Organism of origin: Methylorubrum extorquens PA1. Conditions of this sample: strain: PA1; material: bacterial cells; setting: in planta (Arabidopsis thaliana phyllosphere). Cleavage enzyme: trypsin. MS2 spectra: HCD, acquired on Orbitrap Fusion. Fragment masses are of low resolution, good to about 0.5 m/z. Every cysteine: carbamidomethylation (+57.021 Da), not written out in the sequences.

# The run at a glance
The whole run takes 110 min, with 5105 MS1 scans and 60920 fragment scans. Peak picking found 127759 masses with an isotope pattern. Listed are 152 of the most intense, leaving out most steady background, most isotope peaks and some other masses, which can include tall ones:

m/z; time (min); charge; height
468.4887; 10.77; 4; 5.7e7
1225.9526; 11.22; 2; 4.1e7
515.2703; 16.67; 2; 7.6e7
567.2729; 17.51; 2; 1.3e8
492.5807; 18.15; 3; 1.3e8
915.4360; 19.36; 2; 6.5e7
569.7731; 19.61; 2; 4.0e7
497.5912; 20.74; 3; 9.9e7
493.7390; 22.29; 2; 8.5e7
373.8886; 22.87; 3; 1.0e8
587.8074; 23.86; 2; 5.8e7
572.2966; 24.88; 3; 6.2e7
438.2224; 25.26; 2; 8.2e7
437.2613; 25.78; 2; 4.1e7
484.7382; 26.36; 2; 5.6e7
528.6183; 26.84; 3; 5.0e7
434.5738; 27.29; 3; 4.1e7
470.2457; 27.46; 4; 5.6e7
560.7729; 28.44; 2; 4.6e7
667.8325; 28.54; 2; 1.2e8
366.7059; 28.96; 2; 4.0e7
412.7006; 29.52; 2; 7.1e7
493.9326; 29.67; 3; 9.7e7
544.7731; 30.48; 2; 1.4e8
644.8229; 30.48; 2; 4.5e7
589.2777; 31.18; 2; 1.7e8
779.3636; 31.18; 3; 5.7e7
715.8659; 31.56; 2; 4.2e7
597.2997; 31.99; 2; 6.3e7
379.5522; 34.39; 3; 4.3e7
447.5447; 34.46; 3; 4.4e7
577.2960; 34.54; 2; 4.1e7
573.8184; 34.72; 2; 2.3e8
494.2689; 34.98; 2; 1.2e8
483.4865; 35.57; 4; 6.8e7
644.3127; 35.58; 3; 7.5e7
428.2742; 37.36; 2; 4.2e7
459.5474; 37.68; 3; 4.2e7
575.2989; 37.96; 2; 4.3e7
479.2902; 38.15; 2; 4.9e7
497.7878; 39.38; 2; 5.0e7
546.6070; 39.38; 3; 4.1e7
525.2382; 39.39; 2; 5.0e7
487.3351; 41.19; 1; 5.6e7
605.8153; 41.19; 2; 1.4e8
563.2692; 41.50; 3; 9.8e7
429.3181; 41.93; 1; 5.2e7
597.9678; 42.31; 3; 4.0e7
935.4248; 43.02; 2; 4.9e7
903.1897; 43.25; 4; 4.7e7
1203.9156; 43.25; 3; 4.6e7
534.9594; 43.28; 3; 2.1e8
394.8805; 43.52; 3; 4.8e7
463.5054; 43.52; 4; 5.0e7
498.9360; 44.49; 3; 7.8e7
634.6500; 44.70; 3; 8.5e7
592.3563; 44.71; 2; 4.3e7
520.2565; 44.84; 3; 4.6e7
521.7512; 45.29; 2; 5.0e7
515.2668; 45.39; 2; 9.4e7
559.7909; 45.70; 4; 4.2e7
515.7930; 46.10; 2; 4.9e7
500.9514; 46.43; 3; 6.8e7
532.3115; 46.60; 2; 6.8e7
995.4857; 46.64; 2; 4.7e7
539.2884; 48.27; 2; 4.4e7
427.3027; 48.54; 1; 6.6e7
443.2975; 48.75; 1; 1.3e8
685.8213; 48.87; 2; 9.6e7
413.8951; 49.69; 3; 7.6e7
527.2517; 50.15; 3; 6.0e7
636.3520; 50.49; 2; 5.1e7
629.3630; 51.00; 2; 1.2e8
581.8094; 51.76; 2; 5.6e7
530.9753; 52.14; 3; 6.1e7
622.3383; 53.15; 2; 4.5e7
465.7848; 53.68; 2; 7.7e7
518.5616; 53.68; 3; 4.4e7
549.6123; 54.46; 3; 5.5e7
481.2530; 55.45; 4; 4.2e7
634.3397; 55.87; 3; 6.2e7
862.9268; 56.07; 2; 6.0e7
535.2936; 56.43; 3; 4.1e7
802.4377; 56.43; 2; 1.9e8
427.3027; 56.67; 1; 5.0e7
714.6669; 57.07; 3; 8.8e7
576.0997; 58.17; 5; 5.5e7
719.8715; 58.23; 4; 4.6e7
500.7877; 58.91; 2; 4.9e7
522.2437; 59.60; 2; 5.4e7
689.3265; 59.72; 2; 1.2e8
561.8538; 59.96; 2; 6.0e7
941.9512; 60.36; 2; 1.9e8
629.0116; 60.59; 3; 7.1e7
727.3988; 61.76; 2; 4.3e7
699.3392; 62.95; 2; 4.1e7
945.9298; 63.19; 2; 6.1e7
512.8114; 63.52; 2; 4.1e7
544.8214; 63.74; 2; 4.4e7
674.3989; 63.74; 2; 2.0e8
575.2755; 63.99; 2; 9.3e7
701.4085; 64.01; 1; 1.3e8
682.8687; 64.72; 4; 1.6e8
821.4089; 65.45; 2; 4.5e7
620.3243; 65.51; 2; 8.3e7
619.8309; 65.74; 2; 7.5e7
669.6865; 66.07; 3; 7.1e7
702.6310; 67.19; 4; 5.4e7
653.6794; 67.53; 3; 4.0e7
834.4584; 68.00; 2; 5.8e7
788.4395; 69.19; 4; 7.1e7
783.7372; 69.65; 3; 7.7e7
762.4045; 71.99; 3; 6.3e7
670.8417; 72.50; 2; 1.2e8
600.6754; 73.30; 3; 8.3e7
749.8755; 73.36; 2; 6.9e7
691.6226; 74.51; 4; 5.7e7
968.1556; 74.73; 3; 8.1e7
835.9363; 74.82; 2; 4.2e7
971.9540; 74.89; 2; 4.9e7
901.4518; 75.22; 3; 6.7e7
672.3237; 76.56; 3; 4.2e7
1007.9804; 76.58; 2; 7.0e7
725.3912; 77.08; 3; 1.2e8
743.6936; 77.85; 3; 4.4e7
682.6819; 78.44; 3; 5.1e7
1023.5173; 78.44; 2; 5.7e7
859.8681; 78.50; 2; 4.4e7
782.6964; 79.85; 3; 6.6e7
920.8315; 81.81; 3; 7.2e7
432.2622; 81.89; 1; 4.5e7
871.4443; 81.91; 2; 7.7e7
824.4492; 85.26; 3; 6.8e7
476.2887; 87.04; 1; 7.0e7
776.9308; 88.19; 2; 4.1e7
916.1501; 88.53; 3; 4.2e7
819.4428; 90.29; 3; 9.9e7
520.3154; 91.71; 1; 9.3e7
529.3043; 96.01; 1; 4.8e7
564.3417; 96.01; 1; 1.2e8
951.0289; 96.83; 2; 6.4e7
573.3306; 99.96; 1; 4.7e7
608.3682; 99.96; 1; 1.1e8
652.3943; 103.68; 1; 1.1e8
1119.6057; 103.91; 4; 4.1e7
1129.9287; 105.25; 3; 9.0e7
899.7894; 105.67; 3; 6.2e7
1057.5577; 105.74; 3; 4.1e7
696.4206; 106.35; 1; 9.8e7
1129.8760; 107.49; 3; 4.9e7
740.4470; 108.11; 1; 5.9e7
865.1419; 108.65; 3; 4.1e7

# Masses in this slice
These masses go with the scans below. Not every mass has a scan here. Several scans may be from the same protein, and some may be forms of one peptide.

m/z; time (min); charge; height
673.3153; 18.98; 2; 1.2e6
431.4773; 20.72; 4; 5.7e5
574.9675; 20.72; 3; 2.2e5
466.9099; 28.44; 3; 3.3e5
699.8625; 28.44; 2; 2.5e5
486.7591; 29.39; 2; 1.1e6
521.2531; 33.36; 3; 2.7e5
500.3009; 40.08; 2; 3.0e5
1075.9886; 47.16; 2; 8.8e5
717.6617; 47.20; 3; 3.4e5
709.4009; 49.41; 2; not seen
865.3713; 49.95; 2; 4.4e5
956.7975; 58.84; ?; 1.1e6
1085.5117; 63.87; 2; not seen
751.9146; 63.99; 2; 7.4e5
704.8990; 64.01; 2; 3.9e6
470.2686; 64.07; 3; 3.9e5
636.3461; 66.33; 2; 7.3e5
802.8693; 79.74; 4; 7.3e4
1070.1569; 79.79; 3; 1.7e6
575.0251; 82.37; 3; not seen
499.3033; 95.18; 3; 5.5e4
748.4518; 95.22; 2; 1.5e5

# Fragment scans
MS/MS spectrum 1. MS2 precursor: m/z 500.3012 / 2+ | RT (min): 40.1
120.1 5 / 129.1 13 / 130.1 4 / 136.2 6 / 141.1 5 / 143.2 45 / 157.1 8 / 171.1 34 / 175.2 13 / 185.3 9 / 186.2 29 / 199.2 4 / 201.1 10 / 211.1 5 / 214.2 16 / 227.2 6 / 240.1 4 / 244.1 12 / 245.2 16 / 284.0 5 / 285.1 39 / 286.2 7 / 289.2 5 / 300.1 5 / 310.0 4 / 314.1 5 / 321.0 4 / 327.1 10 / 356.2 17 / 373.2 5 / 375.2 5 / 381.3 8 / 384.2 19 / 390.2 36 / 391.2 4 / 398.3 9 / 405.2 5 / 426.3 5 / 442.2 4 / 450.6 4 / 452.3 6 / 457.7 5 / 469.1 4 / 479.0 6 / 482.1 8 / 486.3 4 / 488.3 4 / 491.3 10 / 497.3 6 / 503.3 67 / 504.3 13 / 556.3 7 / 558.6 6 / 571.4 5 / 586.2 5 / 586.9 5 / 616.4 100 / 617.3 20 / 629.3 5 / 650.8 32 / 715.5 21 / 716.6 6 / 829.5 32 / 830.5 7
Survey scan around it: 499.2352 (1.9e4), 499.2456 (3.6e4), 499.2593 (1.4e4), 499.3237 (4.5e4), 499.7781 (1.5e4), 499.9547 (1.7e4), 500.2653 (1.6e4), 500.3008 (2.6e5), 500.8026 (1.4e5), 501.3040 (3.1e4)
Possible identities:
- AVNVLITNR (high)
Protein: histidine kinase (KEC54_25990, A0AAX3WGK8, Methylorubrum extorquens)
Identified fragments:
a2	143.2
y1-H2O	157.1
b2	171.1
y1	175.2
b3	285.1
y2	289.2
a4	356.2
y3-NH3	373.2
b4	384.2
y3	390.2
y3+i	391.2
y4-NH3	486.3
parent-H2O²⁺	491.3
b5	497.3
y4	503.3
y4+i	504.3
y5	616.4
y5+i	617.3
y6	715.5
y6+i	716.6
y7	829.5
y7+i	830.5

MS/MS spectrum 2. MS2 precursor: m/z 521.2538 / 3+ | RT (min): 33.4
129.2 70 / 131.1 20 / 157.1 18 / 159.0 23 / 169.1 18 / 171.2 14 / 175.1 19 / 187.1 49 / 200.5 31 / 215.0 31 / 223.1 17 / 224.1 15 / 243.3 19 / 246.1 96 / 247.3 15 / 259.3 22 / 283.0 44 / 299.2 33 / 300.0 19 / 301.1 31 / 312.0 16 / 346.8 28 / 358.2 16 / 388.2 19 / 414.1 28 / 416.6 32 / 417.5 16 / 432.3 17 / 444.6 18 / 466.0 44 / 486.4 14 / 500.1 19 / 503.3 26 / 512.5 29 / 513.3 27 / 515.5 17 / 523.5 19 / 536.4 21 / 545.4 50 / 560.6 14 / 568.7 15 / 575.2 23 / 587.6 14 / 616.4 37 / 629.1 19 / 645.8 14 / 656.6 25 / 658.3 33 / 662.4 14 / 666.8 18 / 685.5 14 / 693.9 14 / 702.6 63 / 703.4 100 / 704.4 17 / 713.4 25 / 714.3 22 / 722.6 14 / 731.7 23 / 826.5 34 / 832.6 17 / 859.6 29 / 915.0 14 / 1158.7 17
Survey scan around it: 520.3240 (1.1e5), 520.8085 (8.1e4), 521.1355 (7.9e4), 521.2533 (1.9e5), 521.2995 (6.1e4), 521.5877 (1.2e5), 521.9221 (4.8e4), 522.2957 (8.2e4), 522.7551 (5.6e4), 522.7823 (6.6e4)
Possible identities:
- GTDNEDVKSALADAR (high)
Protein: histidine kinase (KEC54_25990, A0AAX3WGK8, Methylorubrum extorquens)
Identified fragments:
a2	131.1
y1-H2O	157.1
b2	159.0
y1	175.1
y2 or a3	246.1
b4	388.2
y8²⁺	416.6
y4	432.3
y9²⁺	466.0
b5-NH3 or b10-H2O²⁺	500.1
parent-H2O³⁺	515.5
y10²⁺	523.5
y5	545.4
y6	616.4
y13²⁺	702.6
y7	703.4
y7+i	704.4
b7-H2O	713.4
b8	859.6

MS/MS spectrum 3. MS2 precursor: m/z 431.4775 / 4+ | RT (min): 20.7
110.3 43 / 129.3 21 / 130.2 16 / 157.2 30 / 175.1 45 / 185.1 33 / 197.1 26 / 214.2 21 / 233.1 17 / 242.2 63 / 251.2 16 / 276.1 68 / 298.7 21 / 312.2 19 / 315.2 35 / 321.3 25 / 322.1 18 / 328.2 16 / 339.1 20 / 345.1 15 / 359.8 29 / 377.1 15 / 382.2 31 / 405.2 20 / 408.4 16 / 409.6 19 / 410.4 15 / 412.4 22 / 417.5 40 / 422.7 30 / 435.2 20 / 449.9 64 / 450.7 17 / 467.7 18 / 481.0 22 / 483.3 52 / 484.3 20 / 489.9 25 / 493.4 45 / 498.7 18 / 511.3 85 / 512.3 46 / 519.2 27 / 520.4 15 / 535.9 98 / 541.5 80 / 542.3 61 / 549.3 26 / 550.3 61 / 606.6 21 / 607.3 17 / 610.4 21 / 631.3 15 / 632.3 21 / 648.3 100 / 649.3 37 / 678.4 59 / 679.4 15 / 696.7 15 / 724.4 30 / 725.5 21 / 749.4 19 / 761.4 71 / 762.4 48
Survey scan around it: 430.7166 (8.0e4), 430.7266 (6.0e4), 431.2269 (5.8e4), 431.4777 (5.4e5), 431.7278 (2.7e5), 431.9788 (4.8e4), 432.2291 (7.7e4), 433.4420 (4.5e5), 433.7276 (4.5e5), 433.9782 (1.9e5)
Possible identities:
- TGRPVISNHLENETR (high)
Protein: histidine kinase (KEC54_25990, A0AAX3WGK8, Methylorubrum extorquens)
Identified fragments:
immonium H	110.3
y1	175.1
y2	276.1
b3	315.2
y3	405.2
b4	412.4
y7²⁺	449.9
b13³⁺ or a5	483.3
b5	511.3
y4	519.2
y9²⁺	550.3
y10²⁺ or b6-NH3	607.3
y5-NH3	631.3
y5	648.3
y5+i	649.3
b13²⁺	724.4
y6	761.4

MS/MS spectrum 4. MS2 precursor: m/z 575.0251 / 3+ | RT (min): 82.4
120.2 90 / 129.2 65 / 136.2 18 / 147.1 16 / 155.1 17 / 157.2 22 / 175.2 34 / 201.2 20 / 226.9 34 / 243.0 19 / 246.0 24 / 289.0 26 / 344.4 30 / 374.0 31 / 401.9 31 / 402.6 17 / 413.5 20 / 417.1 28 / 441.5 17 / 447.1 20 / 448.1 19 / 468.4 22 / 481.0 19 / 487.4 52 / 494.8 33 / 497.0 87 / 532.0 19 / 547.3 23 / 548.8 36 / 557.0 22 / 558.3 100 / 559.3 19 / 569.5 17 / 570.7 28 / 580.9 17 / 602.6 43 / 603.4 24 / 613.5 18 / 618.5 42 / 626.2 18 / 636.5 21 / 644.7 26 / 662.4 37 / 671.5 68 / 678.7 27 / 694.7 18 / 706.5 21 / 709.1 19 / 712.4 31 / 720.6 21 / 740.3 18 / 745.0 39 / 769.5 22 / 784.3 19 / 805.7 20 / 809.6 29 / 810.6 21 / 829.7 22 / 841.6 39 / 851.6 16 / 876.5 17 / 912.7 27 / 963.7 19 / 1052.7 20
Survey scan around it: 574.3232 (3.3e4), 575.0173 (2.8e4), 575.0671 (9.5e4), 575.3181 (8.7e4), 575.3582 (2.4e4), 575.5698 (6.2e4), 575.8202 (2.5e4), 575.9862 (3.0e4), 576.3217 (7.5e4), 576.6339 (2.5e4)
Possible identities:
- VKNSLAVVAGLLALQAR (high)
Protein: histidine kinase (KEC54_25990, A0AAX3WGK8, Methylorubrum extorquens)
Identified fragments:
y1-H2O	157.2
y1	175.2
y2	246.0
y3	374.0
y4	487.4
y5	558.3
y5+i	559.3
b6	613.5
y6	671.5
b7	712.4
y8	841.6
y9	912.7
b11	1052.7

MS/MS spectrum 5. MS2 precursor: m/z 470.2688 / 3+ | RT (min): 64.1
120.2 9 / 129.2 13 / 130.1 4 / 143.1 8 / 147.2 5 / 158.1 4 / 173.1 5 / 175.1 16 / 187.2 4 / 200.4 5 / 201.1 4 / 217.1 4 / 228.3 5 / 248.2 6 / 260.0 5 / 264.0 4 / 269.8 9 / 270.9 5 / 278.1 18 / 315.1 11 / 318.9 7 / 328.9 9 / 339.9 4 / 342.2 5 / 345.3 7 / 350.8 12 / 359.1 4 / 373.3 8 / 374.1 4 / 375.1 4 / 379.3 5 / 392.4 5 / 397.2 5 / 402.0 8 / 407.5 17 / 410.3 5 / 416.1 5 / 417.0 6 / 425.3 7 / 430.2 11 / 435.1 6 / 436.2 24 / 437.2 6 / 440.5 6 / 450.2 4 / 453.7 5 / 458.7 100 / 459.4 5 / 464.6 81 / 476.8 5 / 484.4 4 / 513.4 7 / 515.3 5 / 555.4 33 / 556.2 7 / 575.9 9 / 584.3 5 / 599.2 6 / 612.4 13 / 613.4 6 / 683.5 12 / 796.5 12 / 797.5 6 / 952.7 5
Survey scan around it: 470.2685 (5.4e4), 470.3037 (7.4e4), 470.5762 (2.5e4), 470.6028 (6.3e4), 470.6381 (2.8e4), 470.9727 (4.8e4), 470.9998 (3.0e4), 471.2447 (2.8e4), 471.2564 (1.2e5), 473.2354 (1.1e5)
Possible identities:
- NQVQAAELPGLLR (high)
Protein: MucR family transcriptional regulator (KEC54_00640, A0AAX3WF34, Methylorubrum extorquens)
Identified fragments:
y1-NH3	158.1
y1	175.1
y5²⁺	278.1
b3	342.2
y4	458.7
parent-H2O³⁺	464.6
y5	555.4
y5+i	556.2
b6	612.4
b6+i	613.4

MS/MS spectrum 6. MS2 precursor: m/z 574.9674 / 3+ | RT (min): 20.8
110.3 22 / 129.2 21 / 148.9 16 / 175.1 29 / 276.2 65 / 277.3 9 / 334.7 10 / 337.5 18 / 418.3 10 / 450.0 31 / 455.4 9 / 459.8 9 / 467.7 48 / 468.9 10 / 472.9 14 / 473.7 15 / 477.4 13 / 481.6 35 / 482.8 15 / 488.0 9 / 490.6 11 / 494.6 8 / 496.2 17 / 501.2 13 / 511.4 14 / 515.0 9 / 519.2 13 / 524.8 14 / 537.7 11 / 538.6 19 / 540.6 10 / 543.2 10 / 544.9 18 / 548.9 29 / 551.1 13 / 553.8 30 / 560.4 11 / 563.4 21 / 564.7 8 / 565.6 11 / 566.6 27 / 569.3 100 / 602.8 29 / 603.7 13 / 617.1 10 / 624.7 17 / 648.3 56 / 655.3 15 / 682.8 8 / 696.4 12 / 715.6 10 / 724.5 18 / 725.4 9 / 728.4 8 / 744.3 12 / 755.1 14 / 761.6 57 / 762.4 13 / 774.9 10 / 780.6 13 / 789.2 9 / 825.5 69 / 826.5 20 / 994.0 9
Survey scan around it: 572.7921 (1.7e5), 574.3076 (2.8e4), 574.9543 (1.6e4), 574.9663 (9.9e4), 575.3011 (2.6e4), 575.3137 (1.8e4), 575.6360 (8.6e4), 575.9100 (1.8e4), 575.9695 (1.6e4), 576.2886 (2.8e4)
Same neutral mass as scan 3, at another charge and at about the same time. The peaks in common include scan 3's b5, b13²⁺, y1, y2, y4, y5, y6 and y7²⁺.
Possible identities:
- TGRPVISNHLENETR (high)
Protein: histidine kinase (KEC54_25990, A0AAX3WGK8, Methylorubrum extorquens)
Identified fragments:
immonium H	110.3
y1	175.1
y2	276.2
y7²⁺	450.0
b9²⁺	481.6
b5	511.4
y4	519.2
b10²⁺	538.6
parent-H2O³⁺	569.3
b11²⁺	602.8
y5	648.3
b13²⁺	724.5
y6	761.6
y6+i	762.4
b14²⁺	774.9
b8	825.5
b8+i	826.5

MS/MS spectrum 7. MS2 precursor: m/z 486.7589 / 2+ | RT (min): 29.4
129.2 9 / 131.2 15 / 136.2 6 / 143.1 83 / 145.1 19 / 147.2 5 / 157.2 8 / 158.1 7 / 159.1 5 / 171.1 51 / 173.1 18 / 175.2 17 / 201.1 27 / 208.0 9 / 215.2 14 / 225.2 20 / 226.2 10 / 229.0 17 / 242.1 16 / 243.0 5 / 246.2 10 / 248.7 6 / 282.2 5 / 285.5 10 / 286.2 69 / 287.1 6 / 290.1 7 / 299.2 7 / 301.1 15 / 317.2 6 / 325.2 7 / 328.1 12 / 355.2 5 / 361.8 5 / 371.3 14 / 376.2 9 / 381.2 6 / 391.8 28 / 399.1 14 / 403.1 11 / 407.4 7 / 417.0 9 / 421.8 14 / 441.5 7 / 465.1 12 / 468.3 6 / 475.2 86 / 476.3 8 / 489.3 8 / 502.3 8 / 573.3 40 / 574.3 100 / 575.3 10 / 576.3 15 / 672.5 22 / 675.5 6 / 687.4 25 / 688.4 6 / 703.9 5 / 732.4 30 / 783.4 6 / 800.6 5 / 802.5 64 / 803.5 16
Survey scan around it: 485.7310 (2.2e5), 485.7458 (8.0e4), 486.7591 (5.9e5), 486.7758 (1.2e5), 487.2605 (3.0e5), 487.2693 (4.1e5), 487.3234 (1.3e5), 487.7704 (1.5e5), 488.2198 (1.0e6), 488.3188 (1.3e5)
Possible identities:
- AVDIVGQDR (high)
Protein: MucR family transcriptional regulator (KEC54_00640, A0AAX3WF34, Methylorubrum extorquens)
Identified fragments:
a2	143.1
y1-H2O	157.2
b2	171.1
y1	175.2
b3	286.2
y2	290.1
b4-H2O	381.2
b4	399.1
y4	475.2
y4+i	476.3
y5	574.3
y5+i	575.3
y6	687.4
y6+i	688.4
y7	802.5
y7+i	803.5

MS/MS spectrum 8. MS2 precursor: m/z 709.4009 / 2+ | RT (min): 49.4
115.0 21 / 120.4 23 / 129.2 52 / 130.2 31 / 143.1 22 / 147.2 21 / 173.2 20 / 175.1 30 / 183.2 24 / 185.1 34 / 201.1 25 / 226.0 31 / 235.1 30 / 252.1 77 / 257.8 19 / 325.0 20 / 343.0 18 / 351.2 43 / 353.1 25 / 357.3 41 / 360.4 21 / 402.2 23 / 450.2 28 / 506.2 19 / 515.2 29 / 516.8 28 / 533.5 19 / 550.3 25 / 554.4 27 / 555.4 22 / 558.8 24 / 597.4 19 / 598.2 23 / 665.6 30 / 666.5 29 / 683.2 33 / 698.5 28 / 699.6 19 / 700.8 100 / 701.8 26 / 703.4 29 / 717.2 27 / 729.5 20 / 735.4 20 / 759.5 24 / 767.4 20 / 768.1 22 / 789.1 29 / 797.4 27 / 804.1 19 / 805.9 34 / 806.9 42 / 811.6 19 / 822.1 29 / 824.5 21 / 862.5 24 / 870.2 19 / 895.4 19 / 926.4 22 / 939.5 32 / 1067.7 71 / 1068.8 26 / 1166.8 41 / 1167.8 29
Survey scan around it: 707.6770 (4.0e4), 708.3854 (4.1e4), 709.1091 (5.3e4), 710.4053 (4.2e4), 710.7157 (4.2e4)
Possible identities:
- NHVQAAELPGLLR (high)
Protein: a variant or close relative of MucR family transcriptional regulator (KEC54_00640, A0AAX3WF34, Methylorubrum extorquens)
Identified fragments:
y1	175.1
b2-NH3	235.1
b2	252.1
b3	351.2
b5	550.3
y5	555.4
parent-H2O²⁺	700.8
y7	797.4
y9	939.5
y10	1067.7
y10+i	1068.8
y11	1166.8
y11+i	1167.8

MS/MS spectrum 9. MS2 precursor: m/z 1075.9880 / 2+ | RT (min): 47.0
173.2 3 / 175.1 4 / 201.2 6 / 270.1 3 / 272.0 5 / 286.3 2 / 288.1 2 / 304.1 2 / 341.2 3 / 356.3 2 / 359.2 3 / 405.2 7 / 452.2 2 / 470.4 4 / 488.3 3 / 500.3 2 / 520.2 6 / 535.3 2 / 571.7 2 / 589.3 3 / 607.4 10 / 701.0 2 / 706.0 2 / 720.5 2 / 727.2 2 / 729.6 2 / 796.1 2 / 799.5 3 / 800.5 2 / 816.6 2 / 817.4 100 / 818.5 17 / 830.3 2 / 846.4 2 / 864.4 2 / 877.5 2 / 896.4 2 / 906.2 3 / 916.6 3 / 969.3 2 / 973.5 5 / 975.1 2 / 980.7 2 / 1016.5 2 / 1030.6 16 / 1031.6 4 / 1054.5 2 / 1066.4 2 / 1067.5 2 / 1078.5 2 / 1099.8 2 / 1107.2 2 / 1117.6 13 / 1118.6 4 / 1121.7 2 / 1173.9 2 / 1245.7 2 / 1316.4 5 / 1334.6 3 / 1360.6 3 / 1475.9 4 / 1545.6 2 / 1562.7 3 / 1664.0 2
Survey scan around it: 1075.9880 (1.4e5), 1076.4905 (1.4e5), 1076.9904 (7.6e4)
Possible identities:
- SLASETSDDQSGGVPLSDTER (high)
Protein: MucR family transcriptional regulator (KEC54_00640, A0AAX3WF34, Methylorubrum extorquens)
Identified fragments:
a2	173.2
y1	175.1
b2	201.2
y2-H2O	286.3
y2	304.1
b4-H2O	341.2
b4	359.2
y3	405.2
b5	488.3
y4	520.2
y5	607.4
y6	720.5
y7-H2O	799.5
y7	817.4
y7+i	818.5
y8	916.6
y9	973.5
y10	1030.6
y10+i	1031.6
y11	1117.6
y11+i	1118.6
b14-H2O	1316.4
b14	1334.6
y13	1360.6
y15	1562.7

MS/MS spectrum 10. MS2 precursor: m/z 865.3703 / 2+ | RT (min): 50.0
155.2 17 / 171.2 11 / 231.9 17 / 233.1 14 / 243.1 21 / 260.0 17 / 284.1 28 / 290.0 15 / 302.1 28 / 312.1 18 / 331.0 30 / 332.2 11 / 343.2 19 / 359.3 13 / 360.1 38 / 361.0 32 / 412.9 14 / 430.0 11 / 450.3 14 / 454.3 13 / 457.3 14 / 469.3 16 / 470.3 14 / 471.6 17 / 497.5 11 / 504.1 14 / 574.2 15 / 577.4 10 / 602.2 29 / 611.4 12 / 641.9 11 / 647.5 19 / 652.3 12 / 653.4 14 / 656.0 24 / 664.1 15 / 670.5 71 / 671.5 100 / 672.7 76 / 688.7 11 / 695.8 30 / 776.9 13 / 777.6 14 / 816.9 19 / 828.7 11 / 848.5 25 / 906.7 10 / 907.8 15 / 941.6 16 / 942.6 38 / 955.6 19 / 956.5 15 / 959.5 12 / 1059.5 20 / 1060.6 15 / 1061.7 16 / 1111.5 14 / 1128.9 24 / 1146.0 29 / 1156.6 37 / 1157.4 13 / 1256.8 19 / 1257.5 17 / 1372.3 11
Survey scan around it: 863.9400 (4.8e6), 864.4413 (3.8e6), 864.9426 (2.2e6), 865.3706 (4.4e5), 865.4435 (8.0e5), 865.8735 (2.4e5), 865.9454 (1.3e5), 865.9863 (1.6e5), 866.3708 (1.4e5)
Possible identities:
- ATELCAEGMNAQFCK (fairly high)
Protein: histidine kinase (KEC54_25990, A0AAX3WGK8, Methylorubrum extorquens)
Identified fragments:
b2-H2O	155.2
b3-H2O	284.1
b3	302.1
y3	454.3
y5	653.4
y8	955.6
b10-H2O	1059.5
b10-H2O+i	1060.6

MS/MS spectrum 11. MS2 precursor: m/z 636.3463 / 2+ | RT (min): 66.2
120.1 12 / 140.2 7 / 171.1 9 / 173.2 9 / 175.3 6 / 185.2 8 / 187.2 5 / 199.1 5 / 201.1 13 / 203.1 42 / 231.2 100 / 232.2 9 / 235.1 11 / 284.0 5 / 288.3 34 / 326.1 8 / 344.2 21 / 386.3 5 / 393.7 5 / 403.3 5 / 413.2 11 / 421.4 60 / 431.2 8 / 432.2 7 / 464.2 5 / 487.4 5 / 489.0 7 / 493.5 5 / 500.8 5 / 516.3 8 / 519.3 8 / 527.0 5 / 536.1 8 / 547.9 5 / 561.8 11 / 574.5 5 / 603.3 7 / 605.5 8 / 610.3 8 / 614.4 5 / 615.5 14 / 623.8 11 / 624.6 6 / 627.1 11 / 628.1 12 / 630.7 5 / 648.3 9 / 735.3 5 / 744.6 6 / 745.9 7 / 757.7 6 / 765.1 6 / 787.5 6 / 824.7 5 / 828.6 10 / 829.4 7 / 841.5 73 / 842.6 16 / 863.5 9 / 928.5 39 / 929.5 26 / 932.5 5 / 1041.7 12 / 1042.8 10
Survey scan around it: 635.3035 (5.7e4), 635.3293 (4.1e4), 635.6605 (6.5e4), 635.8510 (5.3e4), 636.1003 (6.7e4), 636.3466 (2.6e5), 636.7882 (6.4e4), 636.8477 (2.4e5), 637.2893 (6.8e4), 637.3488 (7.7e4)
Possible identities:
- TEISPEVLDLR (high)
Protein: histidine kinase (KEC54_25990, A0AAX3WGK8, Methylorubrum extorquens)
Identified fragments:
y1	175.3
a2	203.1
b2	231.2
y2	288.3
b3	344.2
y3-NH3	386.3
y7²⁺	421.4
b4	431.2
y4	516.3
y5	615.5
y6	744.6
y7	841.5
y7+i	842.6
y8	928.5
y8+i	929.5
y9	1041.7
y9+i	1042.8

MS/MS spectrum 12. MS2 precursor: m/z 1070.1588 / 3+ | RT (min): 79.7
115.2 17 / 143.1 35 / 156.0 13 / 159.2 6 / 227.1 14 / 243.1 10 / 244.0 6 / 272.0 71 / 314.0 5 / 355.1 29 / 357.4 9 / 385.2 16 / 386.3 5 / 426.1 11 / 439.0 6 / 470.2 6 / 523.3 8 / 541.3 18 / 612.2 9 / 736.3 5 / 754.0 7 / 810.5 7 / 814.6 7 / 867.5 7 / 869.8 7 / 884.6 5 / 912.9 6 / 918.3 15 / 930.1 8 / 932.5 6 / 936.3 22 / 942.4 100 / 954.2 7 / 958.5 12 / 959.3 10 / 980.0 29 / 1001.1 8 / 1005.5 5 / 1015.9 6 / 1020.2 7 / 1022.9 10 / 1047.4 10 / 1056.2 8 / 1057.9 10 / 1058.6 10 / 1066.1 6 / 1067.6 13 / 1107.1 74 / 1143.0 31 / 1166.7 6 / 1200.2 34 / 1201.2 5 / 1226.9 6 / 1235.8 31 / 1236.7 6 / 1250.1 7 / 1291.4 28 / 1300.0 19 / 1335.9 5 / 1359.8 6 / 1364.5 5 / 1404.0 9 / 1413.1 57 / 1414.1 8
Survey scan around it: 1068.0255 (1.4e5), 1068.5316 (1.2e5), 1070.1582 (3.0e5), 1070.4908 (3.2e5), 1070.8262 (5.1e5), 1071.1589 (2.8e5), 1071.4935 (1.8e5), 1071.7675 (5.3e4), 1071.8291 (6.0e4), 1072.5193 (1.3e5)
Possible identities:
- AAELPEQADAPDEIDESITRVPFEDDGAAH (high)
Protein: MucR family transcriptional regulator (KEC54_00640, A0AAX3WF34, Methylorubrum extorquens)
Identified fragments:
a2	115.2
b2	143.1
y1	156.0
y2	227.1
b3	272.0
y4	355.1
b4	385.2
b4+i	386.3
y5	470.2
b8	810.5
y17²⁺ or y26-H2O³⁺	936.3
y26³⁺	942.4
y9	958.5
y27³⁺	980.0
y18²⁺	1001.1
y28³⁺	1022.9
y19²⁺	1058.6
b20-H2O²⁺	1067.6
y20²⁺	1107.1
y21²⁺	1143.0
y22²⁺	1200.2
y23²⁺	1235.8
y24²⁺	1300.0
y26-H2O²⁺ or y26-NH3²⁺	1404.0
y26²⁺	1413.1

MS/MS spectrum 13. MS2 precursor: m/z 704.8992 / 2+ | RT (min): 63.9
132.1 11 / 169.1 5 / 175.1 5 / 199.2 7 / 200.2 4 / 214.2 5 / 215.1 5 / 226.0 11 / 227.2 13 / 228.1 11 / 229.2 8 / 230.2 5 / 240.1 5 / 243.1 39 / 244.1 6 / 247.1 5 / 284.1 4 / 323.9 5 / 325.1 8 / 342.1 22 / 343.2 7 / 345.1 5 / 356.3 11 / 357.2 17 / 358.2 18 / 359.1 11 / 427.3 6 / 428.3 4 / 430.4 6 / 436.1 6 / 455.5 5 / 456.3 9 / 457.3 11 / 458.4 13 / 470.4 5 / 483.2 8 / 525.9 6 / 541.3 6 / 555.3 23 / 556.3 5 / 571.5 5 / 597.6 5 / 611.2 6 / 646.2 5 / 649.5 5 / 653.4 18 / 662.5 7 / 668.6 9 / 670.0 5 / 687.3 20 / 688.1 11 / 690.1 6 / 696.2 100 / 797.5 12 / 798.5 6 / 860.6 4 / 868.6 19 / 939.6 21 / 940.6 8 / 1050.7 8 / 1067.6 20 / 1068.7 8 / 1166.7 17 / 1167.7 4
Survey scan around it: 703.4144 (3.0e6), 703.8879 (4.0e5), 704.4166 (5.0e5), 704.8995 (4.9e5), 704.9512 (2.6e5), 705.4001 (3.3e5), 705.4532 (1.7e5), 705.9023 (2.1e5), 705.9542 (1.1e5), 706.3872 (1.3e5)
The same neutral mass as scan 5, in a different charge state and at about the same time. Recurring here: scan 5's b3, y1, y4 and y5.
Possible identities:
- NQVQAAELPGLLR (high)
Protein: MucR family transcriptional regulator (KEC54_00640, A0AAX3WF34, Methylorubrum extorquens)
Identified fragments:
y1	175.1
b2-NH3	226.0
b2	243.1
b3-NH3	325.1
b3	342.1
y4	458.4
b5	541.3
y5	555.3
y5+i	556.3
y6	668.6
parent-H2O²⁺	696.2
y7	797.5
y7+i	798.5
y8	868.6
y9	939.6
y9+i	940.6
y10-NH3	1050.7
y10	1067.6
y10+i	1068.7
y11	1166.7
y11+i	1167.7

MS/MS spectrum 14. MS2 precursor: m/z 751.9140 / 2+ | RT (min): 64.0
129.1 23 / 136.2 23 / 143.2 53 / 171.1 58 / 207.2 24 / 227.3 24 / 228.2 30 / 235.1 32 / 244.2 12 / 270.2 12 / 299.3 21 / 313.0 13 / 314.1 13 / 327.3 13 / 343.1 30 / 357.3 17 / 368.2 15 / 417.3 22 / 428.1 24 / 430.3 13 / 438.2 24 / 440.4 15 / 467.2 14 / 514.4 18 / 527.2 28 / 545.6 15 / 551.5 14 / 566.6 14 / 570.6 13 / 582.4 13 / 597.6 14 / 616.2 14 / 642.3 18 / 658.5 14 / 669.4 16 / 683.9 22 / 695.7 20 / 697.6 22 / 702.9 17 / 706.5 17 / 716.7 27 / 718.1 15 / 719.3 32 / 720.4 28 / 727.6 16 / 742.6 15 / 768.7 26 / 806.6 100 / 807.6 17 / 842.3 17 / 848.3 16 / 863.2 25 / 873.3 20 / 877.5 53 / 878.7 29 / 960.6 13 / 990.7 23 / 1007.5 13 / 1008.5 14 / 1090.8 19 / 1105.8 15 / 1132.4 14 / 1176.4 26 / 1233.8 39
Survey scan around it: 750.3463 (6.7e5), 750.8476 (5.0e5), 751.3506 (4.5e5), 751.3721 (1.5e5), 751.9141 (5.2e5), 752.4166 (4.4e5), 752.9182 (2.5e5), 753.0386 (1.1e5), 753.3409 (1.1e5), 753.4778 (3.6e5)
Possible identities:
- AVVGADLASPAGYALK (high)
Protein: histidine kinase (KEC54_25990, A0AAX3WGK8, Methylorubrum extorquens)
Identified fragments:
y1-H2O	129.1
immonium Y	136.2
a2	143.2
b2	171.1
b3	270.2
a4	299.3
b4	327.3
y5	551.5
b8	697.6
y15²⁺	716.7
y7	719.3
y8	806.6
y8+i	807.6
y9	877.5
y9+i	878.7
y10	990.7
y11	1105.8
y13	1233.8

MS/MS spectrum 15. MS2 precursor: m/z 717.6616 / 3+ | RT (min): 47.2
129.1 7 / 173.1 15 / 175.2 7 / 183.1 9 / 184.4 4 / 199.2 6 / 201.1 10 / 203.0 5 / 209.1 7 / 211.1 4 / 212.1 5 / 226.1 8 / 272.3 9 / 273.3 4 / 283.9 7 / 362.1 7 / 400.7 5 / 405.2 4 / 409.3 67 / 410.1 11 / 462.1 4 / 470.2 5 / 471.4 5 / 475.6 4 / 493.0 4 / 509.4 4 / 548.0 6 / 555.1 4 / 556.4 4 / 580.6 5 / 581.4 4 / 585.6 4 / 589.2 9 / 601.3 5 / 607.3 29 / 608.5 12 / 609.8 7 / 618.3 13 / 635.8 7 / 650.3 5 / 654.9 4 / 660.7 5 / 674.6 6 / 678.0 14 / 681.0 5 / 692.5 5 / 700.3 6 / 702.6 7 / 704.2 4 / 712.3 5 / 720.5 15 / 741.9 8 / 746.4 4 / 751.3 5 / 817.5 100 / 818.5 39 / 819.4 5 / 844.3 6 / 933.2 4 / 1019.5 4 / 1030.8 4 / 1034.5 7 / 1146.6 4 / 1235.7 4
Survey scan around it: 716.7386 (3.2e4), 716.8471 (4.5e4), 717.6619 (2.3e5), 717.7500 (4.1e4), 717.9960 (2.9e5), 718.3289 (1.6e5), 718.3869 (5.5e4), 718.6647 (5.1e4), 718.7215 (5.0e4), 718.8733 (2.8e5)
Same neutral mass as scan 9, at another charge and at about the same time. Shared peaks include that scan's b2, y1, y3, y5, y6 and y7.
Possible identities:
- SLASETSDDQSGGVPLSDTER (high)
Protein: MucR family transcriptional regulator (KEC54_00640, A0AAX3WF34, Methylorubrum extorquens)
Identified fragments:
a2	173.1
y1	175.2
b2-H2O	183.1
b2	201.1
b3	272.3
y3	405.2
y7²⁺	409.3
y5	607.3
y5+i	608.5
b13²⁺	618.3
y13²⁺	681.0
y6	720.5
y7	817.5
y7+i	818.5
b10	1034.5
b13	1235.7

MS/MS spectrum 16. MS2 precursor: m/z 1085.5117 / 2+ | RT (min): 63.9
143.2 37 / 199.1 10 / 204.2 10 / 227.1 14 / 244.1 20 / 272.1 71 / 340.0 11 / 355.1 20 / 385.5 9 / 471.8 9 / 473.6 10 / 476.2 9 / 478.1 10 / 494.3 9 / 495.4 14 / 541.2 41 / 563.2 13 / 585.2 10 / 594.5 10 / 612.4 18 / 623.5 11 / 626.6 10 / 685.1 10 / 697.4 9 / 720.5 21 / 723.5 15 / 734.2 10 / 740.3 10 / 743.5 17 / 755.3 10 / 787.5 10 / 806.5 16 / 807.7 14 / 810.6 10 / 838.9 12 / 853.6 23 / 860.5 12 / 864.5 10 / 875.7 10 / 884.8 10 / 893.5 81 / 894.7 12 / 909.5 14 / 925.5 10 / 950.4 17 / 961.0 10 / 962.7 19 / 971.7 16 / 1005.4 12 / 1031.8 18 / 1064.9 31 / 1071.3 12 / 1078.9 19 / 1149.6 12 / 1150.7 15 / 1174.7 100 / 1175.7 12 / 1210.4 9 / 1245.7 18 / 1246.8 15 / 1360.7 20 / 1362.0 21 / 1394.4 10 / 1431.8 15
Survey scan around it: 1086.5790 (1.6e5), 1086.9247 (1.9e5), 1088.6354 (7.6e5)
Relative to scan 12, the neutral mass is about 1038.45 Da lighter. Recurring here: that scan's b2, b3 and b8. Shifted by that mass, divided by the ion's charge: that scan's y21²⁺ to 623.5 (y11²⁺ here), y26²⁺ to 893.5 (y16²⁺ here).
Possible identities:
- AAELPEQADAPDEIDESITR (high)
Protein: MucR family transcriptional regulator (KEC54_00640, A0AAX3WF34, Methylorubrum extorquens)
Identified fragments:
b2	143.2
a3	244.1
b3	272.1
y11²⁺	623.5
y6	720.5
b8	810.6
y16²⁺	893.5
b9	925.5
y8	962.7
y10	1174.7
y10+i	1175.7
y11	1245.7
y11+i	1246.8
y12	1360.7
y13	1431.8

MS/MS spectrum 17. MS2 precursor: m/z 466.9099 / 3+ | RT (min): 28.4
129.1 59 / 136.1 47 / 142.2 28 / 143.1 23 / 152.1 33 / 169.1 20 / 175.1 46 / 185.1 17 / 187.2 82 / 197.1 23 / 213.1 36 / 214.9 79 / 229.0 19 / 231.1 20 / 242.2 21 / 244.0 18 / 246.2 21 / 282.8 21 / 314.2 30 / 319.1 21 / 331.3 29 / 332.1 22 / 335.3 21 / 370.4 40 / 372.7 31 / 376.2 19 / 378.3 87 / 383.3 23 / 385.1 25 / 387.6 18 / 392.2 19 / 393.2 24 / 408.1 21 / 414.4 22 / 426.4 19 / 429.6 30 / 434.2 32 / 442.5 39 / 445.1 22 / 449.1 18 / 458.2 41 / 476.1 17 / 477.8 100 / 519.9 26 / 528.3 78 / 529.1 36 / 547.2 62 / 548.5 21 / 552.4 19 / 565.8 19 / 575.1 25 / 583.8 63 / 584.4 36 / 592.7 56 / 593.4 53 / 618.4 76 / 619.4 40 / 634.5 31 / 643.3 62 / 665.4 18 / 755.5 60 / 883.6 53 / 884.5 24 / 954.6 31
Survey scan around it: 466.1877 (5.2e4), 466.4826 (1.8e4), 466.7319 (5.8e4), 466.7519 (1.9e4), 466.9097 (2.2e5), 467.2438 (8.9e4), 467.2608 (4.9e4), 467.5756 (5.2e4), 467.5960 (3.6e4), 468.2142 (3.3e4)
Possible identities:
- LTETAGAHALVCR (high)
Protein: histidine kinase (KEC54_25990, A0AAX3WGK8, Methylorubrum extorquens)
Identified fragments:
y1	175.1
a2	187.2
b2-H2O	197.1
y9³⁺	319.1
y2	335.3
y6²⁺	378.3
y12³⁺	429.6
y3	434.2
y8²⁺	442.5
b4	445.1
y9²⁺	477.8
y10²⁺	528.3
y4	547.2
y11²⁺	592.7
y5	618.4
y5+i	619.4
y12²⁺	643.3
y6	755.5
y8	883.6
y8+i	884.5
y9	954.6

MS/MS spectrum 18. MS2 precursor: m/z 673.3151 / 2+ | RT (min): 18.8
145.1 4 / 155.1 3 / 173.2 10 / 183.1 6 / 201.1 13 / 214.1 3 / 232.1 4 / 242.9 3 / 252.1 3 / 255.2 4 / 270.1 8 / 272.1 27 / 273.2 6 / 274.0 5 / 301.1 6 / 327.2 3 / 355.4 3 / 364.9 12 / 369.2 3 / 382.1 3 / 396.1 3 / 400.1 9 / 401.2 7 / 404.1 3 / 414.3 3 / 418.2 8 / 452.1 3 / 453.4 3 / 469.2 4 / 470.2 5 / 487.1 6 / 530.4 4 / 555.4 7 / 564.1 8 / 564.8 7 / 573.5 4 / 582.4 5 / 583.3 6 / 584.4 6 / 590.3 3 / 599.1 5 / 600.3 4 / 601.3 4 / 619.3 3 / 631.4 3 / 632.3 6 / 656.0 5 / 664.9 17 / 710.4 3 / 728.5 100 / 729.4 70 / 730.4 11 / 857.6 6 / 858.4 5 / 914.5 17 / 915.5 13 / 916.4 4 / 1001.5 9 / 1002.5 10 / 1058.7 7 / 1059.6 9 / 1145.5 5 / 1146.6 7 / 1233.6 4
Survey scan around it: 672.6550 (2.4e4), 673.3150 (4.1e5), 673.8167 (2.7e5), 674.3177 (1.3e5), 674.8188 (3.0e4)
Possible identities:
- LSSGSGEPTEEPR (high)
Protein: MucR family transcriptional regulator (KEC54_00640, A0AAX3WF34, Methylorubrum extorquens)
Identified fragments:
a2	173.2
b2-H2O	183.1
b2	201.1
y2-NH3	255.2
b3-H2O	270.1
y2	272.1
b4-H2O	327.2
y6²⁺	364.9
b5-H2O	414.3
y4	530.4
y11²⁺	573.5
a7	590.3
y5	631.4
y6-H2O	710.4
y6	728.5
y7	857.6
y8	914.5
y8+i	915.5
y9	1001.5
y10	1058.7
y11	1145.5

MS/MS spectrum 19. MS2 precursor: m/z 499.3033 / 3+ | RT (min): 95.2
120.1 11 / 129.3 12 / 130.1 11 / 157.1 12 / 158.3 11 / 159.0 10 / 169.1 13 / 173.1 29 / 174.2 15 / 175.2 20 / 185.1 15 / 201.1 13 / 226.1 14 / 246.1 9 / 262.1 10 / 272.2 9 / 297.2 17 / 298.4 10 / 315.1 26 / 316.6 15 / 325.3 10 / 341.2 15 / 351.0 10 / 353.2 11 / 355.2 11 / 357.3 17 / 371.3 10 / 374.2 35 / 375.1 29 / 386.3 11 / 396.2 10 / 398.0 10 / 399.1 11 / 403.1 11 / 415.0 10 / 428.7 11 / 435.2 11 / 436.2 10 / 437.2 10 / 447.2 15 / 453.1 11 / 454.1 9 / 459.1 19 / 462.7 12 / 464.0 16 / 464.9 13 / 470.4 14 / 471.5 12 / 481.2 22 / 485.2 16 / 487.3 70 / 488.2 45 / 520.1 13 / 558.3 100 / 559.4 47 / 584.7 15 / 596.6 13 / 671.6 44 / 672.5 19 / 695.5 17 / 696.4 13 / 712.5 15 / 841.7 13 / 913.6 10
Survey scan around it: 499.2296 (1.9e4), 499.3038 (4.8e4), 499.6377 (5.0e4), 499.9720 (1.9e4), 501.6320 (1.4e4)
Relative to scan 4, the neutral mass is about 227.17 Da lighter. Shared peaks include scan 4's y1, y2, y3, y4, y5, y6 and y8. Shifted by that mass: scan 4's b6 to 386.3 (b4 here), b7 to 485.2 (b5 here).
Possible identities:
- NSLAVVAGLLALQAR (high)
Protein: histidine kinase (KEC54_25990, A0AAX3WGK8, Methylorubrum extorquens)
Identified fragments:
y1	175.2
y2	246.1
b3-H2O	297.2
b3	315.1
y3	374.2
b4	386.3
b5	485.2
y4	487.3
y5	558.3
y5+i	559.4
y6	671.6
y6+i	672.5
b8	712.5
y8	841.7

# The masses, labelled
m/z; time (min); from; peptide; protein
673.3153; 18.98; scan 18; LSSGSGEPTEEPR; MucR family transcriptional regulator (A0AAX3WF34)
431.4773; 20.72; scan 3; TGRPVISNHLENETR; histidine kinase (A0AAX3WGK8)
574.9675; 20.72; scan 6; TGRPVISNHLENETR; histidine kinase (A0AAX3WGK8)
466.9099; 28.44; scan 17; LTETAGAHALVCR; histidine kinase (A0AAX3WGK8)
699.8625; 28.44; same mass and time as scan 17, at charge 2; LTETAGAHALVCR; histidine kinase (A0AAX3WGK8)
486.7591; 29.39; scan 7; AVDIVGQDR; MucR family transcriptional regulator (A0AAX3WF34)
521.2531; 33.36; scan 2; GTDNEDVKSALADAR; histidine kinase (A0AAX3WGK8)
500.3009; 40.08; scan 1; AVNVLITNR; histidine kinase (A0AAX3WGK8)
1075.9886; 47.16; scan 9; SLASETSDDQSGGVPLSDTER; MucR family transcriptional regulator (A0AAX3WF34)
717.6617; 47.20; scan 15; SLASETSDDQSGGVPLSDTER; MucR family transcriptional regulator (A0AAX3WF34)
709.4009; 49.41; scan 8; NHVQAAELPGLLR; a variant or close relative of MucR family transcriptional regulator (A0AAX3WF34)
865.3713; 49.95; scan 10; ATELCAEGMNAQFCK; histidine kinase (A0AAX3WGK8)
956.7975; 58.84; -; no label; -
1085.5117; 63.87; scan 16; AAELPEQADAPDEIDESITR; MucR family transcriptional regulator (A0AAX3WF34)
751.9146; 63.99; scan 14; AVVGADLASPAGYALK; histidine kinase (A0AAX3WGK8)
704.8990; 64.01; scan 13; NQVQAAELPGLLR; MucR family transcriptional regulator (A0AAX3WF34)
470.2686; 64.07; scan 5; NQVQAAELPGLLR; MucR family transcriptional regulator (A0AAX3WF34)
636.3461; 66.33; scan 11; TEISPEVLDLR; histidine kinase (A0AAX3WGK8)
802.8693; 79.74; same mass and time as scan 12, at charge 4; AAELPEQADAPDEIDESITRVPFEDDGAAH; MucR family transcriptional regulator (A0AAX3WF34)
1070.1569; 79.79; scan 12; AAELPEQADAPDEIDESITRVPFEDDGAAH; MucR family transcriptional regulator (A0AAX3WF34)
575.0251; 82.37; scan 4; VKNSLAVVAGLLALQAR; histidine kinase (A0AAX3WGK8)
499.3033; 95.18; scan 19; NSLAVVAGLLALQAR; histidine kinase (A0AAX3WGK8)
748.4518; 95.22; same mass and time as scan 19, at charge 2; NSLAVVAGLLALQAR; histidine kinase (A0AAX3WGK8)

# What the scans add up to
- Scans 1, 2, 3, 4, 6, 10, 11, 14, 17 and 19: 9 peptides of histidine kinase (KEC54_25990, A0AAX3WGK8, Methylorubrum extorquens). These scans cover residues 2-12, 39-53, 80-110, 125-133, 196-227 and 262-274 of its 381 residues.
- Scans 5, 7, 8, 9, 12, 13, 15, 16 and 18: 7 peptides of MucR family transcriptional regulator (KEC54_00640, A0AAX3WF34, Methylorubrum extorquens) or of its close relatives.